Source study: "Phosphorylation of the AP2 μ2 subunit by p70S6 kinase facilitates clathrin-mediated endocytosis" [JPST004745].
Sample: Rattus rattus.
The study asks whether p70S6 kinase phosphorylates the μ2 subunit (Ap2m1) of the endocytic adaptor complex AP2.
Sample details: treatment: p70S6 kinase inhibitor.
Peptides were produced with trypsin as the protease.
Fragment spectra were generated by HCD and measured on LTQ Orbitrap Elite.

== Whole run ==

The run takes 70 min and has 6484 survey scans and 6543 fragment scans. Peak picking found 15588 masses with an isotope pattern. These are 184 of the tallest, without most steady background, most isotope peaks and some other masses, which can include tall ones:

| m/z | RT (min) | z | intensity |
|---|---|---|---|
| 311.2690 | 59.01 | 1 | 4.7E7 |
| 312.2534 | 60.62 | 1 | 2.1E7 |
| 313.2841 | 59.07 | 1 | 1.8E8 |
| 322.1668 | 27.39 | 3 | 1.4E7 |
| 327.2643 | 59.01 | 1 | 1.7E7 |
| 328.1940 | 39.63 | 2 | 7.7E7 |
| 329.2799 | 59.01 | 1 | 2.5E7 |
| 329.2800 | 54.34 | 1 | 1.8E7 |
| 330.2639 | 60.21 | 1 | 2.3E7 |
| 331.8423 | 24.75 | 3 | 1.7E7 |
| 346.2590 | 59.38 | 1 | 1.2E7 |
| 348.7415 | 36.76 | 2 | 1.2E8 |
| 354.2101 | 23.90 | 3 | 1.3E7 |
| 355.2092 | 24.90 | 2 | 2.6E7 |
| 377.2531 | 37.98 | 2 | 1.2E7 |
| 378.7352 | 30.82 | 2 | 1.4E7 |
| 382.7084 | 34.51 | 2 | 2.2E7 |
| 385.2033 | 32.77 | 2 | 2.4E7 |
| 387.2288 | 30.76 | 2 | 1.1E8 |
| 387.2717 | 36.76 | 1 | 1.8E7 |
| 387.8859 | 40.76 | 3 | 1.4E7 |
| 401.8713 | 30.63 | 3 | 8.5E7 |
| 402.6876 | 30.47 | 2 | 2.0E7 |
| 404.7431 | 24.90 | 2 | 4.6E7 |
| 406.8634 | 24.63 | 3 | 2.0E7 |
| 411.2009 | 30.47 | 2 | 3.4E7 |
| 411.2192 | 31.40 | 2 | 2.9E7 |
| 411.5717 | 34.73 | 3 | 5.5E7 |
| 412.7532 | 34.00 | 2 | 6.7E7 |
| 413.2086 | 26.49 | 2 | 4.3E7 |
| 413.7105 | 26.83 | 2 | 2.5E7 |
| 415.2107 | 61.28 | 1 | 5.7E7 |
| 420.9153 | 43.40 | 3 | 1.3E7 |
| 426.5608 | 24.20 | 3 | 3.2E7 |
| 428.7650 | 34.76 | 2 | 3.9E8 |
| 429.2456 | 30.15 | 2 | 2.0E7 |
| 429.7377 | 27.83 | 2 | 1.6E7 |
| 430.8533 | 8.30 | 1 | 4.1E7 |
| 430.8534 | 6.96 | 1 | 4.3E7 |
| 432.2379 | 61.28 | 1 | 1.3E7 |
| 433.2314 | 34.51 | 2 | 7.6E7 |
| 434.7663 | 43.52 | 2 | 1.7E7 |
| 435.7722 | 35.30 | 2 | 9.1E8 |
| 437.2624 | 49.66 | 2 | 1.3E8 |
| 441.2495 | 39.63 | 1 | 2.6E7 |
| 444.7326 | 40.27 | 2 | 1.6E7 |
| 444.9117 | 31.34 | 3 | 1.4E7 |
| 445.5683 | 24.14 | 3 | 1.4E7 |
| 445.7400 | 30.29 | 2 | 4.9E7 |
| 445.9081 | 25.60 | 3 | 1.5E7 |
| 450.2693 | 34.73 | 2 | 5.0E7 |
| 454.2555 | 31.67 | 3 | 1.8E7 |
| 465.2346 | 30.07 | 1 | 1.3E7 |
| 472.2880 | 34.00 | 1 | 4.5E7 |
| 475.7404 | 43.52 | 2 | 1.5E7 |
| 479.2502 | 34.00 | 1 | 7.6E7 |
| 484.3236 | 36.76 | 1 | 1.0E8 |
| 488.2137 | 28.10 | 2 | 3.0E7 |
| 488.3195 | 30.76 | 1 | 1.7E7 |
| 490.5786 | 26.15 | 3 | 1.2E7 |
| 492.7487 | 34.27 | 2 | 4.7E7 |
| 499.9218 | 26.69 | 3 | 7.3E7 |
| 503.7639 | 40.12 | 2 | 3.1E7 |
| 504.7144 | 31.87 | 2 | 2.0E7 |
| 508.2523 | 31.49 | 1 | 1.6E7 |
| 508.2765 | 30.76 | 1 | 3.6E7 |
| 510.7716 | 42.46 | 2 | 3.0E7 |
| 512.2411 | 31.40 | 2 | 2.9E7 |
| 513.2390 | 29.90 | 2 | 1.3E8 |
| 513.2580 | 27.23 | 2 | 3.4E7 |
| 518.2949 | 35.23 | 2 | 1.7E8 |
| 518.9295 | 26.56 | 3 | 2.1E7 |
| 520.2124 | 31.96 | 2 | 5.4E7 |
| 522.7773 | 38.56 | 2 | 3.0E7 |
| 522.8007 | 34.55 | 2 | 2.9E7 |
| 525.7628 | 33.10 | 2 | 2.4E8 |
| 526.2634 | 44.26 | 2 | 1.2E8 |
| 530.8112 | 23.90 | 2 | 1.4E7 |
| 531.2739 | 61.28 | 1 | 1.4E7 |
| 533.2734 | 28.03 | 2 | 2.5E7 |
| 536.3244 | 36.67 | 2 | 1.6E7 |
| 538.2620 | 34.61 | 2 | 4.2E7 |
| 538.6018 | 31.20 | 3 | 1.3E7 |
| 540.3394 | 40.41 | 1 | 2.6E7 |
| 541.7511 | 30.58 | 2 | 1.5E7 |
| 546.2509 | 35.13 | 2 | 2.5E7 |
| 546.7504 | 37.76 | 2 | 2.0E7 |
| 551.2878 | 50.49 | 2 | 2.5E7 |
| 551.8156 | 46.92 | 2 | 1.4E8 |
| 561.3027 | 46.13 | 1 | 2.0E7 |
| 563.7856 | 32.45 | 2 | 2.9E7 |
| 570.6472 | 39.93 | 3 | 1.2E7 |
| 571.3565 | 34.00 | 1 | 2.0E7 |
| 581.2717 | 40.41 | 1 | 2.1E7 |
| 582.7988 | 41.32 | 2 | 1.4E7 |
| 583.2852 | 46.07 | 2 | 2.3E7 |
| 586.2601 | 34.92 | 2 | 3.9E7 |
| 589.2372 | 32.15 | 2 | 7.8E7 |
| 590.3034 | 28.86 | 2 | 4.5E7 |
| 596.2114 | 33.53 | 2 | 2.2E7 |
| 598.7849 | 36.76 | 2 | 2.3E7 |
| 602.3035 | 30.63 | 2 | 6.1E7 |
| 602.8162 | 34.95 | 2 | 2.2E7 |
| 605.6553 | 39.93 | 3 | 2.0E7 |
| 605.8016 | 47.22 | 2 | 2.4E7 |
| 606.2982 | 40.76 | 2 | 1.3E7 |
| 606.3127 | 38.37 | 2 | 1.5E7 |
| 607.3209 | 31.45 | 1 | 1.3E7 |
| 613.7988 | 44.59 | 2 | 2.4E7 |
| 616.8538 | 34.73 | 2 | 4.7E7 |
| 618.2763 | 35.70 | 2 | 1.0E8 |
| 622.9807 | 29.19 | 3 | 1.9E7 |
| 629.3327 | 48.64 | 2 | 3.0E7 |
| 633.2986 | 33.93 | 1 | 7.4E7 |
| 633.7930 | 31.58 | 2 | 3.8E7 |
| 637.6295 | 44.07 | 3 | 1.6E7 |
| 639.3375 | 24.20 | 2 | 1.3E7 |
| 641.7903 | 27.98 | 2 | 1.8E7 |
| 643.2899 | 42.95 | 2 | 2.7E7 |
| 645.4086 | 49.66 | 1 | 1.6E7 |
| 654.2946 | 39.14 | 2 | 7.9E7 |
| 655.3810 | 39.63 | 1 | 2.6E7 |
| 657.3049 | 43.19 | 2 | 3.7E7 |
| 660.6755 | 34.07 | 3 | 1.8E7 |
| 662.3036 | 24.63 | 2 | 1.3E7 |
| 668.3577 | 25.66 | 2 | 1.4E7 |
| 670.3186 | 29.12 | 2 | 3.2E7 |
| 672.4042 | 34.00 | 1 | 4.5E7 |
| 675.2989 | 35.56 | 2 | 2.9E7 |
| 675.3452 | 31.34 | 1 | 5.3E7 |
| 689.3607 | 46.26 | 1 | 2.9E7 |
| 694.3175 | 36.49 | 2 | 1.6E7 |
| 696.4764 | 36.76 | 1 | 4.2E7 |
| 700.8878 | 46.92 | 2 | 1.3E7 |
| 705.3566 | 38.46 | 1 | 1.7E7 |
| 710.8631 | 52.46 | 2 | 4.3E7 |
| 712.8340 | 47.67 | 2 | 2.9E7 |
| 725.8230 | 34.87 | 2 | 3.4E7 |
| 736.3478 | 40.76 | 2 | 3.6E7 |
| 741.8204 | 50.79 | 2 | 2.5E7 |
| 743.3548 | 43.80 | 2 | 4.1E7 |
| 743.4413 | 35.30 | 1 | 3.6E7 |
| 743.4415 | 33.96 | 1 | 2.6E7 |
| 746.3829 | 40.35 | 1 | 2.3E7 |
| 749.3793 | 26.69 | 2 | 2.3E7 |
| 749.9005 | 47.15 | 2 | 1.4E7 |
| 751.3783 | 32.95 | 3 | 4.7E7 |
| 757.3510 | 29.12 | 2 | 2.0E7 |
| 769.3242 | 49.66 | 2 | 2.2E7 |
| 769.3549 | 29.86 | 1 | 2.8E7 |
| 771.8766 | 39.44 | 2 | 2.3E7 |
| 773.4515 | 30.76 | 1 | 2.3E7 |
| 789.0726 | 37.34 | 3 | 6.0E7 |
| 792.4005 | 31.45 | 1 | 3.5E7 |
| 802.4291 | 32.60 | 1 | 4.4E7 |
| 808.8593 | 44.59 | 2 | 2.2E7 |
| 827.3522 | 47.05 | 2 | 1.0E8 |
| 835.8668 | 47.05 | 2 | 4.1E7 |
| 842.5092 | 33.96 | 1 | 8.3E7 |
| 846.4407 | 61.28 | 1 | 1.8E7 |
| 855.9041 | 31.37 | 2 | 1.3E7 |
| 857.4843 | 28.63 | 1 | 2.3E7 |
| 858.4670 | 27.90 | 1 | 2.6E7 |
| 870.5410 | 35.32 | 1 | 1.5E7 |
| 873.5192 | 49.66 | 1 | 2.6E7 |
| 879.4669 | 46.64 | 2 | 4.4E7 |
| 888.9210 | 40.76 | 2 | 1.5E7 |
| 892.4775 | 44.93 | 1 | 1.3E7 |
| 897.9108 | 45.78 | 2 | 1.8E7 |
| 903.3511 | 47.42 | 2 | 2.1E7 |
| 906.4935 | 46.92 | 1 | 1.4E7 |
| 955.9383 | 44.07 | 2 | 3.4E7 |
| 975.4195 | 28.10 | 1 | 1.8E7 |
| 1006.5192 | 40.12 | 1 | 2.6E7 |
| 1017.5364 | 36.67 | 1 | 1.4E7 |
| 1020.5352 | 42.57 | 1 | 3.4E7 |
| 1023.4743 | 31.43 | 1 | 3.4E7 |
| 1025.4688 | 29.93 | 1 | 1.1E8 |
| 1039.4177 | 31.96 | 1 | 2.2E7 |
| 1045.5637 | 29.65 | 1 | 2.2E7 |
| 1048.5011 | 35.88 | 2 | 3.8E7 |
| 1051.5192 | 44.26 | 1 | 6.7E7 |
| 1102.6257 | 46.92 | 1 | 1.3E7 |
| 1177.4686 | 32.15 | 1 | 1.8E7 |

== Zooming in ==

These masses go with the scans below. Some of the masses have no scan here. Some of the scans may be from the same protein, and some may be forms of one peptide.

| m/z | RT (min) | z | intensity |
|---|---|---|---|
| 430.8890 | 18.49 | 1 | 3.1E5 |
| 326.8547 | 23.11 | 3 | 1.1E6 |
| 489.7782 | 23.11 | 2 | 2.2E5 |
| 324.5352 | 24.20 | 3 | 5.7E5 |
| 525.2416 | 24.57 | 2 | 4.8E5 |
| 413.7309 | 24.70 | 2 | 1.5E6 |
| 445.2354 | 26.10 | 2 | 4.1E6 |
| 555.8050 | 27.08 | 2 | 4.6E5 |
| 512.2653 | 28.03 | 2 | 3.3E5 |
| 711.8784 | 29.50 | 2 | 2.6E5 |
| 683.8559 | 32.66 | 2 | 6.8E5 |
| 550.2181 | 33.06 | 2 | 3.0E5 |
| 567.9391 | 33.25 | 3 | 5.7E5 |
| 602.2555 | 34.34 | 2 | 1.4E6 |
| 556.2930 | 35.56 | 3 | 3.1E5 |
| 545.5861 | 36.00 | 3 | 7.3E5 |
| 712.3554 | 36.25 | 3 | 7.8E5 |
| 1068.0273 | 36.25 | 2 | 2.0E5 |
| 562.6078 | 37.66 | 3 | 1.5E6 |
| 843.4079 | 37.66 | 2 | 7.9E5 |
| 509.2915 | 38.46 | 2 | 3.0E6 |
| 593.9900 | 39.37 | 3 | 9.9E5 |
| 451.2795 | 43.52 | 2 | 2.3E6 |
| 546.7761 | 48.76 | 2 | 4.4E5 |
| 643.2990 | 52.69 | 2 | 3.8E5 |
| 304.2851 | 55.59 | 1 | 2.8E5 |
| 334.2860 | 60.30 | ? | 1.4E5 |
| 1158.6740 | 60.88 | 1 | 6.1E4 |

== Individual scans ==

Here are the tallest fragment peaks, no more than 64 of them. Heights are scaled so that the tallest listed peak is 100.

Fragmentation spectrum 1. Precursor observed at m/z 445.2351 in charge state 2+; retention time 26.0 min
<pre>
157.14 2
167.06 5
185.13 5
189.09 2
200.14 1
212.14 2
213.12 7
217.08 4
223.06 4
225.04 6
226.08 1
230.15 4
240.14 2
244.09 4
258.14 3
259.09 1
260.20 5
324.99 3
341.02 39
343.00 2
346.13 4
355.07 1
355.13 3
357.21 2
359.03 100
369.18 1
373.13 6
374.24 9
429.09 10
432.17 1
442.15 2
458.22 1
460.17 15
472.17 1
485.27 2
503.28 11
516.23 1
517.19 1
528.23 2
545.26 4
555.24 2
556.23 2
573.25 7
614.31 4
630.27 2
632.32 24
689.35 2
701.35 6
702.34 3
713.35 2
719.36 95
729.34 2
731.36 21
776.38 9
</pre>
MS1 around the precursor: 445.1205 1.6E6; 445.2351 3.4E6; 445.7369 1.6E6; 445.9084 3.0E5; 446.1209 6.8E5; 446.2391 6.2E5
Top candidate: [Carbamidomethyl]-ISEENIK - 75%
Explained peaks: [(230.15, "a2"), (240.14, "b2-18"), (258.14, "b2"), (260.20, "y2"), (346.13, "int(SEE)"), (355.13, "int(EEN-18)"), (357.21, "y3-17"), (369.18, "b3-18"), (373.13, "int(EEN)"), (374.24, "y3"), (460.17, "int(SEEN)"), (485.27, "y4-18"), (503.28, "y4"), (516.23, "b4"), (614.31, "y5-18"), (630.27, "b5"), (632.32, "y5"), (701.35, "y6-18"), (719.36, "y6")]

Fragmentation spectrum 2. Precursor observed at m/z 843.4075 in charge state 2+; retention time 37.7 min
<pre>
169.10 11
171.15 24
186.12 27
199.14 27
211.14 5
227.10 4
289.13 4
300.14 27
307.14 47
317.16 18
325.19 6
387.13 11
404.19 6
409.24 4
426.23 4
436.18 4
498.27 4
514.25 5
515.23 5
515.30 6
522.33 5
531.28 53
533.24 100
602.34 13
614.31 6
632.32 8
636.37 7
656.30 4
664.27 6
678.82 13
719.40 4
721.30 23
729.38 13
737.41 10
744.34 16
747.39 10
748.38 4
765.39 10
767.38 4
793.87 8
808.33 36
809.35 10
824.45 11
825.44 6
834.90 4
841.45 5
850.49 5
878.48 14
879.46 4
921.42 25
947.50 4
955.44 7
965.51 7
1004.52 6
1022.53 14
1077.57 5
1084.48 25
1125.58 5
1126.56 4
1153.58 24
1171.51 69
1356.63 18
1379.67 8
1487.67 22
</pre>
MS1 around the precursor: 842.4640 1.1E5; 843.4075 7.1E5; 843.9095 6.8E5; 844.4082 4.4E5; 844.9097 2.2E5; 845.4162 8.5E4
Top candidate: VVMK[Carbamidomethyl]SYLSGMPEC[Carbamidomethyl]K - 90%
Explained peaks: [(171.15, "a2"), (199.14, "b2"), (227.10, "int(PE)"), (289.13, "y2-18"), (307.14, "y2"), (317.16, "int(MK[Carbamidomethyl])"), (387.13, "int(PEC[Carbamidomethyl])"), (404.19, "int(MK[Carbamidomethyl]S)"), (436.18, "y3"), (498.27, "b4-17"), (515.23, "y4-18"), (515.30, "b4"), (533.24, "y4"), (602.34, "b5"), (664.27, "y5"), (678.82, "y11^2"), (721.30, "y6"), (744.34, "y12^2"), (747.39, "b6-18"), (748.38, "b6-17"), (765.39, "b6"), (793.87, "y13^2"), (808.33, "y7"), (834.90, "precursor-17^2"), (850.49, "a7"), (878.48, "b7"), (921.42, "y8"), (947.50, "b8-18"), (965.51, "b8"), (1004.52, "b9-18"), (1022.53, "b9"), (1084.48, "y9"), (1125.58, "a10"), (1153.58, "b10"), (1171.51, "y10"), (1356.63, "y11"), (1379.67, "b12"), (1487.67, "y12")]

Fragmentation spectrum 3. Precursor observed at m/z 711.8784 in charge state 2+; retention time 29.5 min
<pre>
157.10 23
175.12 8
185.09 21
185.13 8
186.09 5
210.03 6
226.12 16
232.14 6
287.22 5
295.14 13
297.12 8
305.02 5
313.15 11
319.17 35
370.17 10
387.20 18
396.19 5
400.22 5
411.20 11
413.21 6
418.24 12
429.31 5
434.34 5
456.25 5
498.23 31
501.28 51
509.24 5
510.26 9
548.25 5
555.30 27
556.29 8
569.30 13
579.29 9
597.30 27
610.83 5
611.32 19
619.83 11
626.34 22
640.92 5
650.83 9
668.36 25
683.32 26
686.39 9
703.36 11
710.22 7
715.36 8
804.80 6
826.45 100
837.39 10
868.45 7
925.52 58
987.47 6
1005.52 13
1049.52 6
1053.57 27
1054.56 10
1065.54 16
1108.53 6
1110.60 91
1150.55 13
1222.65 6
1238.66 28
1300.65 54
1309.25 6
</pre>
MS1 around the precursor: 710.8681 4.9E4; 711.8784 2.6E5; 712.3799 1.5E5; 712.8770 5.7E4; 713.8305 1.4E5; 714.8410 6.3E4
Top candidate: SPQGQVLSAHVSGR - 99%
Explained peaks: [(157.10, "a2"), (175.12, "y1"), (185.09, "b2"), (186.09, "int(QG)"), (226.12, "int(PQ)"), (232.14, "y2"), (295.14, "b3-18"), (313.15, "b3"), (319.17, "y3"), (370.17, "b4"), (411.20, "int(PQGQ)"), (413.21, "int(QGQV)"), (418.24, "y4"), (498.23, "b5"), (555.30, "y5"), (579.29, "b6-18"), (597.30, "b6"), (610.83, "y12-18^2"), (611.32, "y12-17^2"), (619.83, "y12^2"), (626.34, "y6"), (668.36, "y13^2"), (703.36, "precursor-17^2"), (826.45, "y8"), (868.45, "b9"), (925.52, "y9"), (1005.52, "b10"), (1053.57, "y10"), (1110.60, "y11"), (1238.66, "y12")]

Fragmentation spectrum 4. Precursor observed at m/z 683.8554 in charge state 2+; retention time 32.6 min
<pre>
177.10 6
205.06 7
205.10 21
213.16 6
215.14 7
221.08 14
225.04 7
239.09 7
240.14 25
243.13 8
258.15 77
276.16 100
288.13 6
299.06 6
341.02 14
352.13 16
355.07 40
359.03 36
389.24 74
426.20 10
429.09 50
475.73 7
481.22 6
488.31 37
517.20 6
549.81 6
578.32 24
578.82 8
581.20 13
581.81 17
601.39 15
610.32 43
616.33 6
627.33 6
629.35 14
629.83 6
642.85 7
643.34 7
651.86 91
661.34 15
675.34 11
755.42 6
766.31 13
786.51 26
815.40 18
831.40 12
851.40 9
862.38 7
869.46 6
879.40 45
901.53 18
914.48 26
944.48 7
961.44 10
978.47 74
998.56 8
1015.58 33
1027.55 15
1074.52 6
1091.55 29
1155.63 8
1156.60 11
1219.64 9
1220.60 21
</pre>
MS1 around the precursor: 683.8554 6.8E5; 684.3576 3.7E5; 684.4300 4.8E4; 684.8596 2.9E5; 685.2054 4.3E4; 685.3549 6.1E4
Top candidate: FGM[Oxidation]NDK[Carbamidomethyl]IVIEK - 90%
Explained peaks: [(177.10, "a2"), (205.06, "int(GM[Oxidation])"), (205.10, "b2"), (213.16, "int(IV)"), (215.14, "int(IE-28)"), (243.13, "int(IE)"), (258.15, "y2-18"), (276.16, "y2"), (288.13, "b3-64"), (352.13, "b3"), (389.24, "y3"), (488.31, "y4"), (517.20, "b5-64"), (578.32, "y10-64^2"), (581.20, "b5"), (581.81, "y9^2"), (601.39, "y5"), (610.32, "y10^2"), (651.86, "precursor-64^2"), (675.34, "precursor-17^2"), (766.31, "b6"), (786.51, "y6"), (815.40, "b7-64"), (862.38, "b7-17"), (879.40, "b7"), (901.53, "y7"), (914.48, "b8-64"), (961.44, "b8-17"), (978.47, "b8"), (998.56, "y8-17"), (1015.58, "y8"), (1027.55, "b9-64"), (1074.52, "b9-17"), (1091.55, "b9"), (1155.63, "y10-64"), (1156.60, "b10-64"), (1219.64, "y10"), (1220.60, "b10")]

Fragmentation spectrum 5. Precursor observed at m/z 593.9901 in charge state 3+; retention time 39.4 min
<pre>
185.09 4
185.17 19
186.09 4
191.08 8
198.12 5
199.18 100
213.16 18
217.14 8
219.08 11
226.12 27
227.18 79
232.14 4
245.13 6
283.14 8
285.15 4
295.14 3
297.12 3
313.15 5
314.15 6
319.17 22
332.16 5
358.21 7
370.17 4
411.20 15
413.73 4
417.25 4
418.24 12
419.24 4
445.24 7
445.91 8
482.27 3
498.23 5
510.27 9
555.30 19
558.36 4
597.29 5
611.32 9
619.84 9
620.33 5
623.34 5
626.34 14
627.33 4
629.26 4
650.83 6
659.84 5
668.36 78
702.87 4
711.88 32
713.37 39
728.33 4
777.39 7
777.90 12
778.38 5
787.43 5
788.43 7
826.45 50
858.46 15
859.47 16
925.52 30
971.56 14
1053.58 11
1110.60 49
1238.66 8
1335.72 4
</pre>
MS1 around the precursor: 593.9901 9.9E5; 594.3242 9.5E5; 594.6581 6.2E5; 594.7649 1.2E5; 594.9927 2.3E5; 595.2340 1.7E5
Against scan 3, this peptide measures about 357.21 Da heavier. Shared peaks include scan 3's y6, y8, y9, y10, y11, y12, y12^2 and y13^2.
Top candidate: LLMSPQGQVLSAHVSGR - 99%
Explained peaks: [(185.09, "int(SP)"), (185.17, "int(VL-28)"), (186.09, "int(QG)"), (191.08, "int(MS-28)"), (198.12, "int(PQ-28)"), (199.18, "a2"), (213.16, "int(VL)"), (217.14, "int(LM-28)"), (219.08, "int(MS)"), (226.12, "int(PQ)"), (227.18, "b2"), (232.14, "y2"), (245.13, "int(LM)"), (283.14, "int(PQG)"), (285.15, "int(GQV)"), (295.14, "int(SPQ-18)"), (313.15, "int(SPQ)"), (314.15, "int(QGQ)"), (319.17, "y3"), (332.16, "int(LMS)"), (358.21, "b3"), (370.17, "int(SPQG)"), (411.20, "int(PQGQ)"), (413.73, "y8^2"), (418.24, "y4"), (445.24, "b4"), (510.27, "int(PQGQV)"), (555.30, "y5"), (611.32, "y12-17^2"), (619.84, "y12^2"), (626.34, "y6"), (659.84, "y13-17^2"), (668.36, "y13^2"), (702.87, "y14-18^2"), (711.88, "y14^2"), (713.37, "y7"), (777.39, "y15^2"), (777.90, "y15^2 iso1"), (826.45, "y8"), (925.52, "y9"), (1053.58, "y10"), (1110.60, "y11"), (1238.66, "y12"), (1335.72, "y13")]

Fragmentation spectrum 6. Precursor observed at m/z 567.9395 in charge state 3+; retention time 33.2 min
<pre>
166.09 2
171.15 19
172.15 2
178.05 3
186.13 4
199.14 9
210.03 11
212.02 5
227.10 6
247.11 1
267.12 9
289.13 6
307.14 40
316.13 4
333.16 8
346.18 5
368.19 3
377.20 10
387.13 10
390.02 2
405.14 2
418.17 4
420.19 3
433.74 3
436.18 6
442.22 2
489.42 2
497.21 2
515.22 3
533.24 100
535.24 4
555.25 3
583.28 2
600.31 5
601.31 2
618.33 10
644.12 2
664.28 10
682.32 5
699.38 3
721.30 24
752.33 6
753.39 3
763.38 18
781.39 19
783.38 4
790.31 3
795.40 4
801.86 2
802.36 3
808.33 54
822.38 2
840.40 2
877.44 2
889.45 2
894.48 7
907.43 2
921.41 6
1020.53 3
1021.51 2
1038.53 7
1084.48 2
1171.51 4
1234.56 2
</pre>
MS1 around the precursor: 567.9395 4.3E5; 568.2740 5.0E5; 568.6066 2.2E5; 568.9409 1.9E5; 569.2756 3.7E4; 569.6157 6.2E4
Against scan 2, this peptide measures about 16.00 Da heavier. Recurring here: that scan's y2, y4, y5, y6, y7, y8, y9 and y10. Shifted by that mass, divided by the ion's charge: that scan's b5 to 618.33, b6 to 781.39, b7 to 894.48, b9 to 1038.53, y12^2 to 752.33.
Top candidate: VVM[Oxidation]K[Carbamidomethyl]SYLSGMPEC[Carbamidomethyl]K - 75%
Explained peaks: [(171.15, "a2"), (172.15, "a2 iso1"), (199.14, "b2"), (227.10, "int(PE)"), (247.11, "int(VM[Oxidation])"), (267.12, "y4^2"), (289.13, "y2-18"), (307.14, "y2"), (333.16, "int(M[Oxidation]K[Carbamidomethyl])"), (346.18, "b3"), (387.13, "int(PEC[Carbamidomethyl])"), (418.17, "y3-18"), (420.19, "int(M[Oxidation]K[Carbamidomethyl]S)"), (515.22, "y4-18"), (533.24, "y4"), (600.31, "b5-18"), (618.33, "b5"), (664.28, "y5"), (721.30, "y6"), (752.33, "y12^2"), (763.38, "b6-18"), (781.39, "b6"), (790.31, "y7-18"), (801.86, "y13^2"), (802.36, "y13^2 iso1"), (808.33, "y7"), (877.44, "b7-17"), (894.48, "b7"), (921.41, "y8"), (1020.53, "b9-18"), (1021.51, "b9-17"), (1038.53, "b9"), (1084.48, "y9"), (1171.51, "y10")]

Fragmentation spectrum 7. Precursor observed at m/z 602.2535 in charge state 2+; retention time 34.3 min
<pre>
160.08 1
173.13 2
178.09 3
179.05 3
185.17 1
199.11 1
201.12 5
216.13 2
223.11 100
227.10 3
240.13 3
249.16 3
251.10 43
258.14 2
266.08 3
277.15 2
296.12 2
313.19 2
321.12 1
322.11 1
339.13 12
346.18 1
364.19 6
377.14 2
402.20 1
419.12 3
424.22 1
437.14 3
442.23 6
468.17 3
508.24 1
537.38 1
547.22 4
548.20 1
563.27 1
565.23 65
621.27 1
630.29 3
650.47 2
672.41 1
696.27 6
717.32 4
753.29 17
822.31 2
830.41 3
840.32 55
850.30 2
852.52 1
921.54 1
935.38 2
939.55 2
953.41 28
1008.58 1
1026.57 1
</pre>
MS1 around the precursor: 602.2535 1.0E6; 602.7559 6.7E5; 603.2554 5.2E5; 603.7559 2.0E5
Top candidate: unidentified

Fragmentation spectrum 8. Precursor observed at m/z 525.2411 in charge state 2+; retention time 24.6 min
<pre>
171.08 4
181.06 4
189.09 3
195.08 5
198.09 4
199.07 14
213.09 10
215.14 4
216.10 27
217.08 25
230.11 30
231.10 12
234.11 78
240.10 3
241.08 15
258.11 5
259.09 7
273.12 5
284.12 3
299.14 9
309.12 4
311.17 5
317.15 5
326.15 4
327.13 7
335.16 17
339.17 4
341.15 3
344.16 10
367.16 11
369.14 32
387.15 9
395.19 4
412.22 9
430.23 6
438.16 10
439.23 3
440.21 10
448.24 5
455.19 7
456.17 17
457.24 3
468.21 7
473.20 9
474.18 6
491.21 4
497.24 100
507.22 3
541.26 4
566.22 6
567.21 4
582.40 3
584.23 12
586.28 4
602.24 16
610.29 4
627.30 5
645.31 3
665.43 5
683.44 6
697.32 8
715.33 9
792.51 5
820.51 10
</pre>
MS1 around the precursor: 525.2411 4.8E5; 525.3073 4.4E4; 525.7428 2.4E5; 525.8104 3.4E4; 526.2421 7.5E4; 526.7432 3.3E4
Top candidate: EEQSQITSQ - 99%
Explained peaks: [(171.08, "int(TS-18)"), (189.09, "int(TS)"), (215.14, "int(IT)"), (216.10, "y2-18"), (217.08, "y2-17"), (230.11, "int(EQ-28)"), (231.10, "a2"), (234.11, "y2"), (240.10, "int(EQ-18)"), (241.08, "b2-18"), (258.11, "int(EQ)"), (259.09, "b2"), (317.15, "y3-18"), (326.15, "int(QSQ-18)"), (335.16, "y3"), (344.16, "int(QSQ)"), (369.14, "b3-18"), (387.15, "b3"), (430.23, "y4-18"), (448.24, "y4"), (456.17, "b4-18"), (457.24, "int(QSQI)"), (473.20, "int(EQSQ)"), (474.18, "b4"), (584.23, "b5-18"), (602.24, "b5"), (697.32, "b6-18"), (715.33, "b6")]

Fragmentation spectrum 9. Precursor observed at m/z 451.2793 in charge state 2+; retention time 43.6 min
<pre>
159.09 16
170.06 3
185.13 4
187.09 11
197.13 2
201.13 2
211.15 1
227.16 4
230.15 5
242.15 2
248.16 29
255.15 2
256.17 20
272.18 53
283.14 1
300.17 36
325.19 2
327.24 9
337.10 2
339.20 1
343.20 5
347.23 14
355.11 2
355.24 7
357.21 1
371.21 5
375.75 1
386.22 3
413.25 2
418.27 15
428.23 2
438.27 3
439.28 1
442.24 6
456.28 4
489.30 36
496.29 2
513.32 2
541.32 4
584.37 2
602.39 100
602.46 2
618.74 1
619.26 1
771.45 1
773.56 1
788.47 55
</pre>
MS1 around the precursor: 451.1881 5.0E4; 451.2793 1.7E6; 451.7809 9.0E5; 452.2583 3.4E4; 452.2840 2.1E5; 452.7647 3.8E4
Top candidate: IWLAAVTK - 99%
Explained peaks: [(159.09, "imm W"), (185.13, "int(LA)"), (201.13, "y4-17^2"), (230.15, "y2-18"), (242.15, "int(AAV)"), (248.16, "y2"), (256.17, "int(LAA)"), (272.18, "a2"), (300.17, "b2"), (343.20, "int(AAVT)"), (347.23, "y3"), (355.24, "int(LAAV)"), (371.21, "int(WLA)"), (386.22, "y7-17^2"), (413.25, "b3"), (418.27, "y4"), (442.24, "int(WLAA)"), (489.30, "y5"), (584.37, "y6-18"), (602.39, "y6"), (788.47, "y7")]

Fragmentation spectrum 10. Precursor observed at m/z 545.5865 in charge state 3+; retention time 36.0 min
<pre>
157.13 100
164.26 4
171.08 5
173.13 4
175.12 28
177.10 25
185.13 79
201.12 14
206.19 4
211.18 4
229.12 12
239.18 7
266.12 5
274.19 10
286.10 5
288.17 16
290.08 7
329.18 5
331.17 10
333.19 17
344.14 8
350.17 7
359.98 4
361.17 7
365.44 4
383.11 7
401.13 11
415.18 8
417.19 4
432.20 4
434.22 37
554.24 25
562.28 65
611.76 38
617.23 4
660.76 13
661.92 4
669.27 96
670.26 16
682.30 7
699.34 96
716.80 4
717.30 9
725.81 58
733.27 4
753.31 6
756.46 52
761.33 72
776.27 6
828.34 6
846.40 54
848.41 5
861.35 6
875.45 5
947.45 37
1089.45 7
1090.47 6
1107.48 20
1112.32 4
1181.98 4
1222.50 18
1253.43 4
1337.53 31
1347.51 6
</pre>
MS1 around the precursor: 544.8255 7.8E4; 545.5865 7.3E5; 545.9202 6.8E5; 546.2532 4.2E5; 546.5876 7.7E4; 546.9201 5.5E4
Top candidate: IAIDDC[Carbamidomethyl]TFHQC[Carbamidomethyl]VR - 99%
Explained peaks: [(157.13, "a2"), (175.12, "y1"), (185.13, "b2"), (201.12, "int(ID-28)"), (229.12, "int(ID)"), (266.12, "int(HQ)"), (274.19, "y2"), (344.14, "int(IDD)"), (350.17, "y5^2"), (415.18, "int(AIDD)"), (417.19, "y3-17"), (434.22, "y3"), (554.24, "y8^2"), (562.28, "y4"), (611.76, "y9^2"), (660.76, "y10-17^2"), (669.27, "y10^2"), (699.34, "y5"), (716.80, "y11-18^2"), (717.30, "y11-17^2"), (725.81, "y11^2"), (761.33, "y12^2"), (846.40, "y6"), (947.45, "y7"), (1107.48, "y8"), (1222.50, "y9"), (1337.53, "y10")]

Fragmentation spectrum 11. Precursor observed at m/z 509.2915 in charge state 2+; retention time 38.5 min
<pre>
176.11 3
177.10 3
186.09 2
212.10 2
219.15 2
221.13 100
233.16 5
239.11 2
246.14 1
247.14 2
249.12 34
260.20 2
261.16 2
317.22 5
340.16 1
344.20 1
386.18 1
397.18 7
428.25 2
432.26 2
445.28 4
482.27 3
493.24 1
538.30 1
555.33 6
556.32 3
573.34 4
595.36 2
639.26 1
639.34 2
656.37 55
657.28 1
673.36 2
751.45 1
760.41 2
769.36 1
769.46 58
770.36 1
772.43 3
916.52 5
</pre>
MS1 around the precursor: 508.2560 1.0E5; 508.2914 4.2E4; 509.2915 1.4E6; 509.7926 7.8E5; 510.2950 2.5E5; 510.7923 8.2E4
Top candidate: TFIT[Dehydrated]QQGIK - 90%
Explained peaks: [(186.09, "int(QG)"), (212.10, "int(T[Dehydrated]Q)"), (221.13, "a2"), (233.16, "int(FI-28)"), (249.12, "b2"), (260.20, "y2"), (261.16, "int(FI)"), (317.22, "y3"), (340.16, "int(T[Dehydrated]QQ)"), (344.20, "b3-18"), (397.18, "int(T[Dehydrated]QQG)"), (428.25, "y4-17"), (445.28, "y4"), (573.34, "y5"), (639.34, "y6-17"), (656.37, "y6"), (751.45, "y7-18"), (769.46, "y7"), (916.52, "y8")]

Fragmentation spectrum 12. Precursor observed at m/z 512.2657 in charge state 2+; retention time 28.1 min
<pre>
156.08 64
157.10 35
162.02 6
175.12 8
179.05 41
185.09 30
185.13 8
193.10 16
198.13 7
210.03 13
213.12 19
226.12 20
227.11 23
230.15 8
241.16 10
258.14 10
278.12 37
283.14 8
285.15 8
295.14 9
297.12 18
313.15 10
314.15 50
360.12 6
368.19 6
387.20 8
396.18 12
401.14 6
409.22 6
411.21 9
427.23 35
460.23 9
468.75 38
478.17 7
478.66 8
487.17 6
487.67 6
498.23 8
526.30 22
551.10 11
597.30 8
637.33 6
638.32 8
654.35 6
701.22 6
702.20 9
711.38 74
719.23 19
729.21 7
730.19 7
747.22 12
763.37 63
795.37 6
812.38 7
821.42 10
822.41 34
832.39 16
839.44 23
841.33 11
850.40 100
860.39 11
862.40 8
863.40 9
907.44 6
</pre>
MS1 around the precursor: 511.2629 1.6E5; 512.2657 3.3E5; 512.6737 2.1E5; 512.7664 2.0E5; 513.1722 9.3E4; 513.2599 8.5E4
Against scan 3, the neutral mass is about 399.23 Da lighter. The peaks in common include that scan's b2, b3, b5 and b6. Moved by the same mass: scan 3's y5 to 156.08 (y1 here), y6 to 227.11 (y2 here), y8 to 427.23 (y4 here), y9 to 526.30 (y5 here), y10 to 654.35 (y6 here).
Top candidate: SPQGQVLSAH - 99%
Explained peaks: [(156.08, "y1"), (157.10, "a2"), (185.09, "b2"), (198.13, "int(PQ-28)"), (226.12, "int(PQ)"), (227.11, "y2"), (283.14, "int(PQG)"), (285.15, "a3"), (295.14, "b3-18"), (313.15, "b3"), (314.15, "y3"), (409.22, "y4-18"), (427.23, "y4"), (460.23, "y9-17^2"), (468.75, "y9^2"), (498.23, "b5"), (526.30, "y5"), (597.30, "b6"), (637.33, "y6-17"), (654.35, "y6"), (711.38, "y7"), (821.42, "y8-18"), (822.41, "y8-17"), (839.44, "y8")]

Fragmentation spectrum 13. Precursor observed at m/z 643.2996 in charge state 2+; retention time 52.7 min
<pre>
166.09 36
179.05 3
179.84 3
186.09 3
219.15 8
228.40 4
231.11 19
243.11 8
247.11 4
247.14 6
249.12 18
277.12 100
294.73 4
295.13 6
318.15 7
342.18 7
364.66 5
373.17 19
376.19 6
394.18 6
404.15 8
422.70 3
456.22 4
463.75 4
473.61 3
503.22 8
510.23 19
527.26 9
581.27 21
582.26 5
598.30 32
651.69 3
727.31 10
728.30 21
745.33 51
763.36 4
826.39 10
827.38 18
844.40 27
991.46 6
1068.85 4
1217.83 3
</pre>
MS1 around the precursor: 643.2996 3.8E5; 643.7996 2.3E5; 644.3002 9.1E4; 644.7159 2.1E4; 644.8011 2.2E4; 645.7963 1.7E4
Top candidate: QNVNAAM[Oxidation]VFEF - 99%
Explained peaks: [(166.09, "y1"), (219.15, "int(VF-28)"), (243.11, "b2"), (247.11, "int(M[Oxidation]V)"), (247.14, "int(VF)"), (277.12, "y2-18"), (295.13, "y2"), (318.15, "int(AM[Oxidation]V)"), (342.18, "b3"), (376.19, "int(VFE)"), (394.18, "int(M[Oxidation]VF)"), (456.22, "b4"), (510.23, "b5-17"), (527.26, "b5"), (581.27, "b6-17"), (598.30, "b6"), (727.31, "b7-18"), (728.30, "b7-17"), (745.33, "b7"), (826.39, "b8-18"), (827.38, "b8-17"), (844.40, "b8"), (991.46, "b9")]

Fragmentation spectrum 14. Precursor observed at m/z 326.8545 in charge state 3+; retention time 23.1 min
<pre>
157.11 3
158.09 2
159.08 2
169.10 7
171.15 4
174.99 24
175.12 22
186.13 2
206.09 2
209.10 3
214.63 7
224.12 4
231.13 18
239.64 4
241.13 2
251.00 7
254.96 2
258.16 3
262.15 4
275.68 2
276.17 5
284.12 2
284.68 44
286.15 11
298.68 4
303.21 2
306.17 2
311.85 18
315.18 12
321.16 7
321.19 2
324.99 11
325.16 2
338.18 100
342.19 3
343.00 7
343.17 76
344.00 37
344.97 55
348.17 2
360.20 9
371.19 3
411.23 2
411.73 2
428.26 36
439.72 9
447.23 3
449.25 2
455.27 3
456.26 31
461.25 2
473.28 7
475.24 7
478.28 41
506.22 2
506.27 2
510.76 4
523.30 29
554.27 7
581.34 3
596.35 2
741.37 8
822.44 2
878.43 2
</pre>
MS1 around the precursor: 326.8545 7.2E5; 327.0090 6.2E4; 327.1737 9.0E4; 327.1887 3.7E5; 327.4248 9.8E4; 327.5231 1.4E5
Top candidate: REGIK[Carbamidomethyl]YR - 90%
Explained peaks: [(158.09, "y1-17"), (175.12, "y1"), (258.16, "a2"), (262.15, "y3^2"), (286.15, "b2"), (315.18, "a3"), (321.16, "y2-17"), (321.19, "b5^2"), (325.16, "b3-18"), (338.18, "y2"), (343.17, "b3"), (411.73, "y6^2"), (428.26, "a4"), (456.26, "b4"), (506.27, "y3-17"), (523.30, "y3"), (822.44, "y6")]

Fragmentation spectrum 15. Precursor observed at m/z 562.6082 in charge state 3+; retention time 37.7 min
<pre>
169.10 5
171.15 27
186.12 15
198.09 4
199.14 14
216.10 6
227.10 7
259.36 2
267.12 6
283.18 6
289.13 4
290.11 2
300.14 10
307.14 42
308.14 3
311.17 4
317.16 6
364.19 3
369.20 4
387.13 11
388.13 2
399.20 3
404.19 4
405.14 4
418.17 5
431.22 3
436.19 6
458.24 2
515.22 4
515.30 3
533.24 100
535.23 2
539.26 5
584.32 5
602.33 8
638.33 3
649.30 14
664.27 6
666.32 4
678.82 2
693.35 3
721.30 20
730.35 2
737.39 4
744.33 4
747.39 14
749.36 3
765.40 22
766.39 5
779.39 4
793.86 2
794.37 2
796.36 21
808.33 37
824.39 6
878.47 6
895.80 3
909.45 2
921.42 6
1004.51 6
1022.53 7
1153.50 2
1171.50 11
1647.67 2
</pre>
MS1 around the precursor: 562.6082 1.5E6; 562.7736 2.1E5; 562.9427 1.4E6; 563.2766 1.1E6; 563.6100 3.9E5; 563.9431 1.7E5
Same neutral mass as scan 2, at another charge and at about the same time. Recurring here: scan 2's y5, y6, y7, y8, y10, y11^2, y12^2 and y13^2.
Top candidate: VVMK[Carbamidomethyl]SYLSGMPEC[Carbamidomethyl]K - 75%
Explained peaks: [(171.15, "a2"), (199.14, "b2"), (227.10, "int(PE)"), (267.12, "y4^2"), (289.13, "y2-18"), (290.11, "y2-17"), (307.14, "y2"), (317.16, "int(MK[Carbamidomethyl])"), (364.19, "int(SYL)"), (387.13, "int(PEC[Carbamidomethyl])"), (404.19, "int(MK[Carbamidomethyl]S)"), (418.17, "y3-18"), (431.22, "b7-17^2"), (436.19, "y3"), (515.22, "y4-18"), (515.30, "b4"), (533.24, "y4"), (584.32, "b5-18"), (602.33, "b5"), (664.27, "y5"), (678.82, "y11^2"), (721.30, "y6"), (744.33, "y12^2"), (747.39, "b6-18"), (765.40, "b6"), (793.86, "y13^2"), (808.33, "y7"), (878.47, "b7"), (921.42, "y8"), (1004.51, "b9-18"), (1022.53, "b9"), (1153.50, "y10-18"), (1171.50, "y10")]

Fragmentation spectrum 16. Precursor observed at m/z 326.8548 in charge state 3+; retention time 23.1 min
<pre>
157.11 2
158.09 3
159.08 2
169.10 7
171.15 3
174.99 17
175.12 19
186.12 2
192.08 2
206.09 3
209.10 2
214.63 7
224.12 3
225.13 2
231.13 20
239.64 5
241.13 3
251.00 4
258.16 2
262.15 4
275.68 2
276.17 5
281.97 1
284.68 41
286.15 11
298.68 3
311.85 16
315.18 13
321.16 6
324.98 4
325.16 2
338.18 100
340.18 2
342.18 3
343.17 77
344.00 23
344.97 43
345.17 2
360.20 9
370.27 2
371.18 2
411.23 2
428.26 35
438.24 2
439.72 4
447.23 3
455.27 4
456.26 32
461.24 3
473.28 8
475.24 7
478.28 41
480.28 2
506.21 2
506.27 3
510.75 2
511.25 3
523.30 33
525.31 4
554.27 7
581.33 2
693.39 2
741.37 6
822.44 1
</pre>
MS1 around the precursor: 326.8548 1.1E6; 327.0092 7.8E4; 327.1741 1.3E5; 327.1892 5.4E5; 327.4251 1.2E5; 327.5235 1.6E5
The same precursor as scan 14 and at about the same time. The peaks in common include that scan's b2, b3, b4, y1, y2, y3 and y3^2.
Top candidate: REGIK[Carbamidomethyl]YR - 90%
Explained peaks: [(157.11, "y1-18"), (158.09, "y1-17"), (175.12, "y1"), (258.16, "a2"), (262.15, "y3^2"), (286.15, "b2"), (315.18, "a3"), (321.16, "y2-17"), (325.16, "b3-18"), (338.18, "y2"), (343.17, "b3"), (428.26, "a4"), (456.26, "b4"), (506.27, "y3-17"), (523.30, "y3")]

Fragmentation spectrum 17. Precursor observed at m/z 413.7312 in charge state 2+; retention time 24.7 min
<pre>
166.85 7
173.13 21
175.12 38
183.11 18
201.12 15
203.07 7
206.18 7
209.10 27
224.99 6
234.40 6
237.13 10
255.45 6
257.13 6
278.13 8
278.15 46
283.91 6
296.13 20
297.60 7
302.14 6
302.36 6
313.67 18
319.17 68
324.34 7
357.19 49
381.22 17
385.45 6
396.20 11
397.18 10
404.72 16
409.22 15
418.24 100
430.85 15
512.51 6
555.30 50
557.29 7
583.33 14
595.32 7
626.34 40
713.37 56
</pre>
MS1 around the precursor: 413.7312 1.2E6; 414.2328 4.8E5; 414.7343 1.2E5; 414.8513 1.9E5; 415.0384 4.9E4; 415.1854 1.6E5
Compared with scan 3, this peptide measures about 596.29 Da lighter. The peaks in common include scan 3's y1, y3, y4, y5 and y6. Moved by the same mass: scan 3's b10 to 409.22 (b4 here).
Top candidate: LSAHVSGR - 99%
Explained peaks: [(173.13, "a2"), (175.12, "y1"), (183.11, "b2-18"), (201.12, "b2"), (209.10, "int(AH)"), (237.13, "int(HV)"), (278.13, "int(SAH-18)"), (278.15, "y5^2"), (296.13, "int(SAH)"), (302.14, "y3-17"), (313.67, "y6^2"), (319.17, "y3"), (357.19, "y7^2"), (404.72, "precursor-18^2"), (409.22, "b4"), (418.24, "y4"), (555.30, "y5"), (595.32, "b6"), (626.34, "y6"), (713.37, "y7")]

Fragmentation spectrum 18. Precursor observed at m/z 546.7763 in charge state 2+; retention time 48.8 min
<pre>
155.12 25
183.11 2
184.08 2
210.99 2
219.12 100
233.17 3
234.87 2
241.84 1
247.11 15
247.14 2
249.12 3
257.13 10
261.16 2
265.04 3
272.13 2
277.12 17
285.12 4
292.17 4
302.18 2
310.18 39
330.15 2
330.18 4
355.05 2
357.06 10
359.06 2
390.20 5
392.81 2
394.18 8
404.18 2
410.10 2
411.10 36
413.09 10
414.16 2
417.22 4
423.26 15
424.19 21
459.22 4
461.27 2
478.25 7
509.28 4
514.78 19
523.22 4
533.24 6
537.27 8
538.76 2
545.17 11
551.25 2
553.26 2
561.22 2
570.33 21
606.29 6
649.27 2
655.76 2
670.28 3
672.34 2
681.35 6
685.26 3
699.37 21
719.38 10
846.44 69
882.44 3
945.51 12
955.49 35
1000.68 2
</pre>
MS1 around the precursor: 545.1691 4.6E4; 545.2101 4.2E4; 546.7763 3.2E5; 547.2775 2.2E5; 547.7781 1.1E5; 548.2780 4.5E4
Top candidate: M[Oxidation]VFEFLYK - 99%
Explained peaks: [(183.11, "b2-64"), (219.12, "a2"), (233.17, "int(FL-28)"), (247.11, "b2"), (247.14, "int(VF)"), (249.12, "int(FE-28)"), (261.16, "int(FL)"), (277.12, "int(FE)"), (292.17, "y2-18"), (310.18, "y2"), (330.18, "b3-64"), (390.20, "int(EFL)"), (394.18, "b3"), (423.26, "y3"), (424.19, "int(FEF)"), (459.22, "b4-64"), (514.78, "precursor-64^2"), (523.22, "b4"), (537.27, "int(FEFL)"), (553.26, "int(EFLY)"), (570.33, "y4"), (681.35, "y5-18"), (699.37, "y5"), (719.38, "b6-64"), (846.44, "y6"), (882.44, "b7-64"), (945.51, "y7")]

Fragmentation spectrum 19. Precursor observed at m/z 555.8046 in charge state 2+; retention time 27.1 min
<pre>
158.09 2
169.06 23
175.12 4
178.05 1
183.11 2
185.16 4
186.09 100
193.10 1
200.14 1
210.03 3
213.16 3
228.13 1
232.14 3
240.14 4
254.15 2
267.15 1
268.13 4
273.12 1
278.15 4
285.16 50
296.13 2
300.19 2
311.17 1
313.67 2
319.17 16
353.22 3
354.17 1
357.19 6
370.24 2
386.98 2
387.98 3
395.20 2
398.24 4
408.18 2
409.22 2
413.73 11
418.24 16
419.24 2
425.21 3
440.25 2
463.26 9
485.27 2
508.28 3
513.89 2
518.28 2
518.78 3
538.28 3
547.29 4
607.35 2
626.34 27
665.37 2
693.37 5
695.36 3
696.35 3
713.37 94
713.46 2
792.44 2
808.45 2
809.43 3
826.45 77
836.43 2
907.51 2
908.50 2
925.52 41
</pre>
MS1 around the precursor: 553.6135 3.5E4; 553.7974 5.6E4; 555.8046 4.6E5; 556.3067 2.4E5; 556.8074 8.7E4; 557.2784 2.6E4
Against scan 17, this peptide measures about 284.15 Da heavier. Recurring here: scan 17's y1, y3, y4, y5^2, y6, y6^2, y7 and y7^2. Moved by the same mass: scan 17's b2 to 485.27 (b5 here), b4 to 693.37 (b7 here).
Top candidate: GQVLSAHVSGR - 99%
Explained peaks: [(158.09, "a2"), (169.06, "b2-17"), (175.12, "y1"), (185.16, "int(VL-28)"), (186.09, "b2"), (200.14, "int(QV-28)"), (213.16, "int(VL)"), (228.13, "int(QV)"), (232.14, "y2"), (267.15, "b3-18"), (268.13, "b3-17"), (278.15, "y5^2"), (285.16, "b3"), (296.13, "int(SAH)"), (300.19, "int(VLS)"), (313.67, "y6^2"), (319.17, "y3"), (357.19, "y7^2"), (395.20, "int(SAHV)"), (398.24, "b4"), (409.22, "int(LSAH)"), (413.73, "y8^2"), (418.24, "y4"), (463.26, "y9^2"), (485.27, "b5"), (518.28, "y10-18^2"), (518.78, "y10-17^2"), (547.29, "precursor-17^2"), (626.34, "y6"), (665.37, "a7"), (693.37, "b7"), (695.36, "y7-18"), (696.35, "y7-17"), (713.37, "y7"), (792.44, "b8"), (808.45, "y8-18"), (809.43, "y8-17"), (826.45, "y8"), (907.51, "y9-18"), (908.50, "y9-17"), (925.52, "y9")]

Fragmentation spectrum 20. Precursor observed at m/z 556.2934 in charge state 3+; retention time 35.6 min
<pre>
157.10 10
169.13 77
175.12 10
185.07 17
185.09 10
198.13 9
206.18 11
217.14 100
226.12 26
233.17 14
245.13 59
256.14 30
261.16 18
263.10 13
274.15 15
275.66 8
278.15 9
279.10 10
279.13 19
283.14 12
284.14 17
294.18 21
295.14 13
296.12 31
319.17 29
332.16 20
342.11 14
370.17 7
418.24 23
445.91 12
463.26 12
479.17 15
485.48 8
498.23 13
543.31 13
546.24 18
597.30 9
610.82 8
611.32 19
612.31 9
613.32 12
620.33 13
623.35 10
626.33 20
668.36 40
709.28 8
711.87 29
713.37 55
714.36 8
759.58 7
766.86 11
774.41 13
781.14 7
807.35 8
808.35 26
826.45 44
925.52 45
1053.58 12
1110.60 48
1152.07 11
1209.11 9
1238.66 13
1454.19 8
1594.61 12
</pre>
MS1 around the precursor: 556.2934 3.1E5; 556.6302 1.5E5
Compared with scan 5, this peptide measures about 113.09 Da lighter. Recurring here: scan 5's y7, y8, y9, y10, y11, y12, y13^2 and y14^2.
Top candidate: LMSPQGQVLSAHVSGR - 99%
Explained peaks: [(175.12, "y1"), (198.13, "int(PQ-28)"), (217.14, "a2"), (226.12, "int(PQ)"), (245.13, "b2"), (278.15, "y5^2"), (283.14, "int(PQG)"), (319.17, "y3"), (332.16, "b3"), (370.17, "int(SPQG)"), (418.24, "y4"), (445.91, "y13^3"), (463.26, "y9^2"), (610.82, "y12-18^2"), (611.32, "y12-17^2"), (623.35, "int(PQGQVL)"), (626.33, "y6"), (668.36, "y13^2"), (711.87, "y14^2"), (713.37, "y7"), (826.45, "y8"), (925.52, "y9"), (1053.58, "y10"), (1110.60, "y11"), (1238.66, "y12")]

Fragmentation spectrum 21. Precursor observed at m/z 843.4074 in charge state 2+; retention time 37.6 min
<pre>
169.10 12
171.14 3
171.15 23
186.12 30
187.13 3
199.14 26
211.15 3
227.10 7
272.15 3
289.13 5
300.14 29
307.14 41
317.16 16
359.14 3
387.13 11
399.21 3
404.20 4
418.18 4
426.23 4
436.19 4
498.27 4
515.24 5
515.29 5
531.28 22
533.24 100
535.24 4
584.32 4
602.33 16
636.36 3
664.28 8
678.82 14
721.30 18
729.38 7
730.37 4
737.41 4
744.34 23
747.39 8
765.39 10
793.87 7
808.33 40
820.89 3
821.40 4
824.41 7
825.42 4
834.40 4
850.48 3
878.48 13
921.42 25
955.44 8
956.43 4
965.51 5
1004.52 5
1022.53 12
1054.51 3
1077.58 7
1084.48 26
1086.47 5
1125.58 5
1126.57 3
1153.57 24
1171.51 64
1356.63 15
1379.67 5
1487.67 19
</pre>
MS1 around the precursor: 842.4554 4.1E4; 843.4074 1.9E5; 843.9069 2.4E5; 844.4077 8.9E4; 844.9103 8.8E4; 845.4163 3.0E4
The same precursor as scan 2 and at about the same time. Shared peaks include scan 2's y8, y9, y10, y11, y11^2, y12, y12^2 and y13^2.
Top candidate: VVMK[Carbamidomethyl]SYLSGMPEC[Carbamidomethyl]K - 90%
Explained peaks: [(199.14, "b2"), (227.10, "int(PE)"), (289.13, "y2-18"), (307.14, "y2"), (317.16, "int(MK[Carbamidomethyl])"), (387.13, "int(PEC[Carbamidomethyl])"), (404.20, "int(MK[Carbamidomethyl]S)"), (418.18, "y3-18"), (436.19, "y3"), (498.27, "b4-17"), (533.24, "y4"), (584.32, "b5-18"), (602.33, "b5"), (664.28, "y5"), (678.82, "y11^2"), (721.30, "y6"), (744.34, "y12^2"), (747.39, "b6-18"), (765.39, "b6"), (793.87, "y13^2"), (808.33, "y7"), (834.40, "precursor-18^2"), (850.48, "a7"), (878.48, "b7"), (921.42, "y8"), (965.51, "b8"), (1004.52, "b9-18"), (1022.53, "b9"), (1084.48, "y9"), (1125.58, "a10"), (1153.57, "b10"), (1171.51, "y10"), (1356.63, "y11"), (1379.67, "b12"), (1487.67, "y12")]

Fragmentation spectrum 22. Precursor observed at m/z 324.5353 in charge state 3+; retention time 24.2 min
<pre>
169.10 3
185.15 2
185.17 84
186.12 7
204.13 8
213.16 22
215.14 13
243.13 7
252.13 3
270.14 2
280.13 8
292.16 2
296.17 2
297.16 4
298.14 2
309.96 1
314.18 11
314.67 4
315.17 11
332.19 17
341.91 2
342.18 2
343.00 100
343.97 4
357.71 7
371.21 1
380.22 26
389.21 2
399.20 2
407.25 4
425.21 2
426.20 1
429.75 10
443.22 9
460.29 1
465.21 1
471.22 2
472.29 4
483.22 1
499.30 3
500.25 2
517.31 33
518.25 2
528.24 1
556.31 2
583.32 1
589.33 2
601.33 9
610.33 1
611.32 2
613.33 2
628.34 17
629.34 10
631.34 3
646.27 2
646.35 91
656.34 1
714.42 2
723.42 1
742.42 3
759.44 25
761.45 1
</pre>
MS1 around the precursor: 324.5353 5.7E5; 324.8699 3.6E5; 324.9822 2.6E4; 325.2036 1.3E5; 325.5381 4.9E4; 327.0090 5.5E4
Top candidate: IVIEK[Carbamidomethyl]QGK - 75%
Explained peaks: [(185.17, "a2"), (186.12, "y2-18"), (204.13, "y2"), (213.16, "b2"), (215.14, "int(IE-28)"), (243.13, "int(IE)"), (314.18, "y3-18"), (314.67, "y5-18^2"), (315.17, "y3-17"), (332.19, "y3"), (371.21, "int(K[Carbamidomethyl]QG)"), (380.22, "y6^2"), (425.21, "int(EK[Carbamidomethyl]Q-18)"), (429.75, "y7^2"), (443.22, "int(EK[Carbamidomethyl]Q)"), (499.30, "y4-18"), (500.25, "int(EK[Carbamidomethyl]QG)"), (517.31, "y4"), (556.31, "int(IEK[Carbamidomethyl]Q)"), (628.34, "y5-18"), (646.35, "y5"), (742.42, "y6-17"), (759.44, "y6")]

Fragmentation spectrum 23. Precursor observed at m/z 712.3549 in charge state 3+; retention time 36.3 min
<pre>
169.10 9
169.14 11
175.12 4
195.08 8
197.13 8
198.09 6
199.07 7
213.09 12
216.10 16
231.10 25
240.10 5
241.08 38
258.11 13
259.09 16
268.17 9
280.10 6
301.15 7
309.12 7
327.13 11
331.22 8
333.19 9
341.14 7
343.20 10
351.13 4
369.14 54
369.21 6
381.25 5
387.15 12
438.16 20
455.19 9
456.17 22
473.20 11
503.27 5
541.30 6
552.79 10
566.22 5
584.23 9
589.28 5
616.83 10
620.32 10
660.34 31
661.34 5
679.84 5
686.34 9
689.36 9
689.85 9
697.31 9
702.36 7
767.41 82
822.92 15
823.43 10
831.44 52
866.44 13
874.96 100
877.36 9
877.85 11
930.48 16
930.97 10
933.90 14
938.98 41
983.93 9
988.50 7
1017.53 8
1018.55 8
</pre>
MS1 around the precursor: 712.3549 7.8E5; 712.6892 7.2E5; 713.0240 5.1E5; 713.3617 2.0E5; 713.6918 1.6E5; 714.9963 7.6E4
Top candidate: EEQSQITSQVTGQIGW[Dioxidation]RR - 85%
Explained peaks: [(175.12, "y1"), (198.09, "int(QS-18)"), (216.10, "int(QS)"), (231.10, "a2"), (240.10, "int(EQ-18)"), (241.08, "b2-18"), (258.11, "int(EQ)"), (259.09, "b2"), (331.22, "y2"), (343.20, "int(QIT)"), (369.14, "b3-18"), (387.15, "b3"), (456.17, "b4-18"), (473.20, "int(EQSQ)"), (503.27, "y8^2"), (552.79, "y9^2"), (584.23, "b5-18"), (589.28, "y4-17"), (616.83, "y10^2"), (660.34, "y11^2"), (697.31, "b6-18"), (767.41, "y13^2"), (822.92, "y14-17^2"), (831.44, "y14^2"), (866.44, "y15-17^2"), (874.96, "y15^2"), (938.98, "y16^2"), (988.50, "y8-17")]

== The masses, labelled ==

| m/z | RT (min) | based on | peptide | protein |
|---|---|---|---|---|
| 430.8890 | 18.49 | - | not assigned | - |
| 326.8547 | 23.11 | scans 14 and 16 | REGIK[Carbamidomethyl]YR | Ap2m1 |
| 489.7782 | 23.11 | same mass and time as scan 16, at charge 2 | REGIK[Carbamidomethyl]YR | Ap2m1 |
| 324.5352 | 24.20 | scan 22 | IVIEK[Carbamidomethyl]QGK (uncertain) | Ap2m1, if the peptide is right |
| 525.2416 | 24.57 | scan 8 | EEQSQITSQ | Ap2m1 |
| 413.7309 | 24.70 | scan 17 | LSAHVSGR | Ap2m1 |
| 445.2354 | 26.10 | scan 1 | [Carbamidomethyl]-ISEENIK (uncertain) | Ap2m1, if the peptide is right |
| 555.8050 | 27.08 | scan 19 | GQVLSAHVSGR | Ap2m1 |
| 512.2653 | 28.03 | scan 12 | SPQGQVLSAH | Ap2m1 |
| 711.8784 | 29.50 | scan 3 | SPQGQVLSAHVSGR | Ap2m1 |
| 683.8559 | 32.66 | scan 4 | FGM[Oxidation]NDK[Carbamidomethyl]IVIEK | Ap2m1 |
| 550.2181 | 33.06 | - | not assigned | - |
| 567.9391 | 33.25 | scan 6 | VVM[Oxidation]K[Carbamidomethyl]SYLSGMPEC[Carbamidomethyl]K (uncertain) | Ap2m1, if the peptide is right |
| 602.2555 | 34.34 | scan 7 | not assigned | - |
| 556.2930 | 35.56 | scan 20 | LMSPQGQVLSAHVSGR | Ap2m1 |
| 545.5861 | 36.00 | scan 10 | IAIDDC[Carbamidomethyl]TFHQC[Carbamidomethyl]VR | Ap2m1 |
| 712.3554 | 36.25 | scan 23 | EEQSQITSQVTGQIGW[Dioxidation]RR | Ap2m1 |
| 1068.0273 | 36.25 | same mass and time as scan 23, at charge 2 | EEQSQITSQVTGQIGW[Dioxidation]RR | Ap2m1 |
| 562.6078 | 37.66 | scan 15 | VVMK[Carbamidomethyl]SYLSGMPEC[Carbamidomethyl]K (uncertain) | Ap2m1, if the peptide is right |
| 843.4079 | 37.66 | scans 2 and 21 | VVMK[Carbamidomethyl]SYLSGMPEC[Carbamidomethyl]K | Ap2m1 |
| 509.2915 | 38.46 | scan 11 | TFIT[Dehydrated]QQGIK | Ap2m1 |
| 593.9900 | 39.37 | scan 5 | LLMSPQGQVLSAHVSGR | Ap2m1 |
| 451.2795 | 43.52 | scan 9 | IWLAAVTK | Ap2m1 |
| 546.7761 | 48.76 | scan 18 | M[Oxidation]VFEFLYK | Ap2m1 |
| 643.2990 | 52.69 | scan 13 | QNVNAAM[Oxidation]VFEF | Ap2m1 |
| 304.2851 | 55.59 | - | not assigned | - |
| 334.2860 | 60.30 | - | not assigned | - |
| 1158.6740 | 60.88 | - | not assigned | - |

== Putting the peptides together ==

- Scans 2, 3, 4, 5, 8, 9, 10, 11, 12, 13, 14, 16, 17, 18, 19, 20, 21 and 23: 16 peptides of AP-2 complex subunit mu (Ap2m1, P84092, Rattus norvegicus). These scans cover residues 63-84, 131-139, 146-169, 183-224 and 241-253 of its 435 residues. Scans 1, 6, 15 and 22 may belong here too.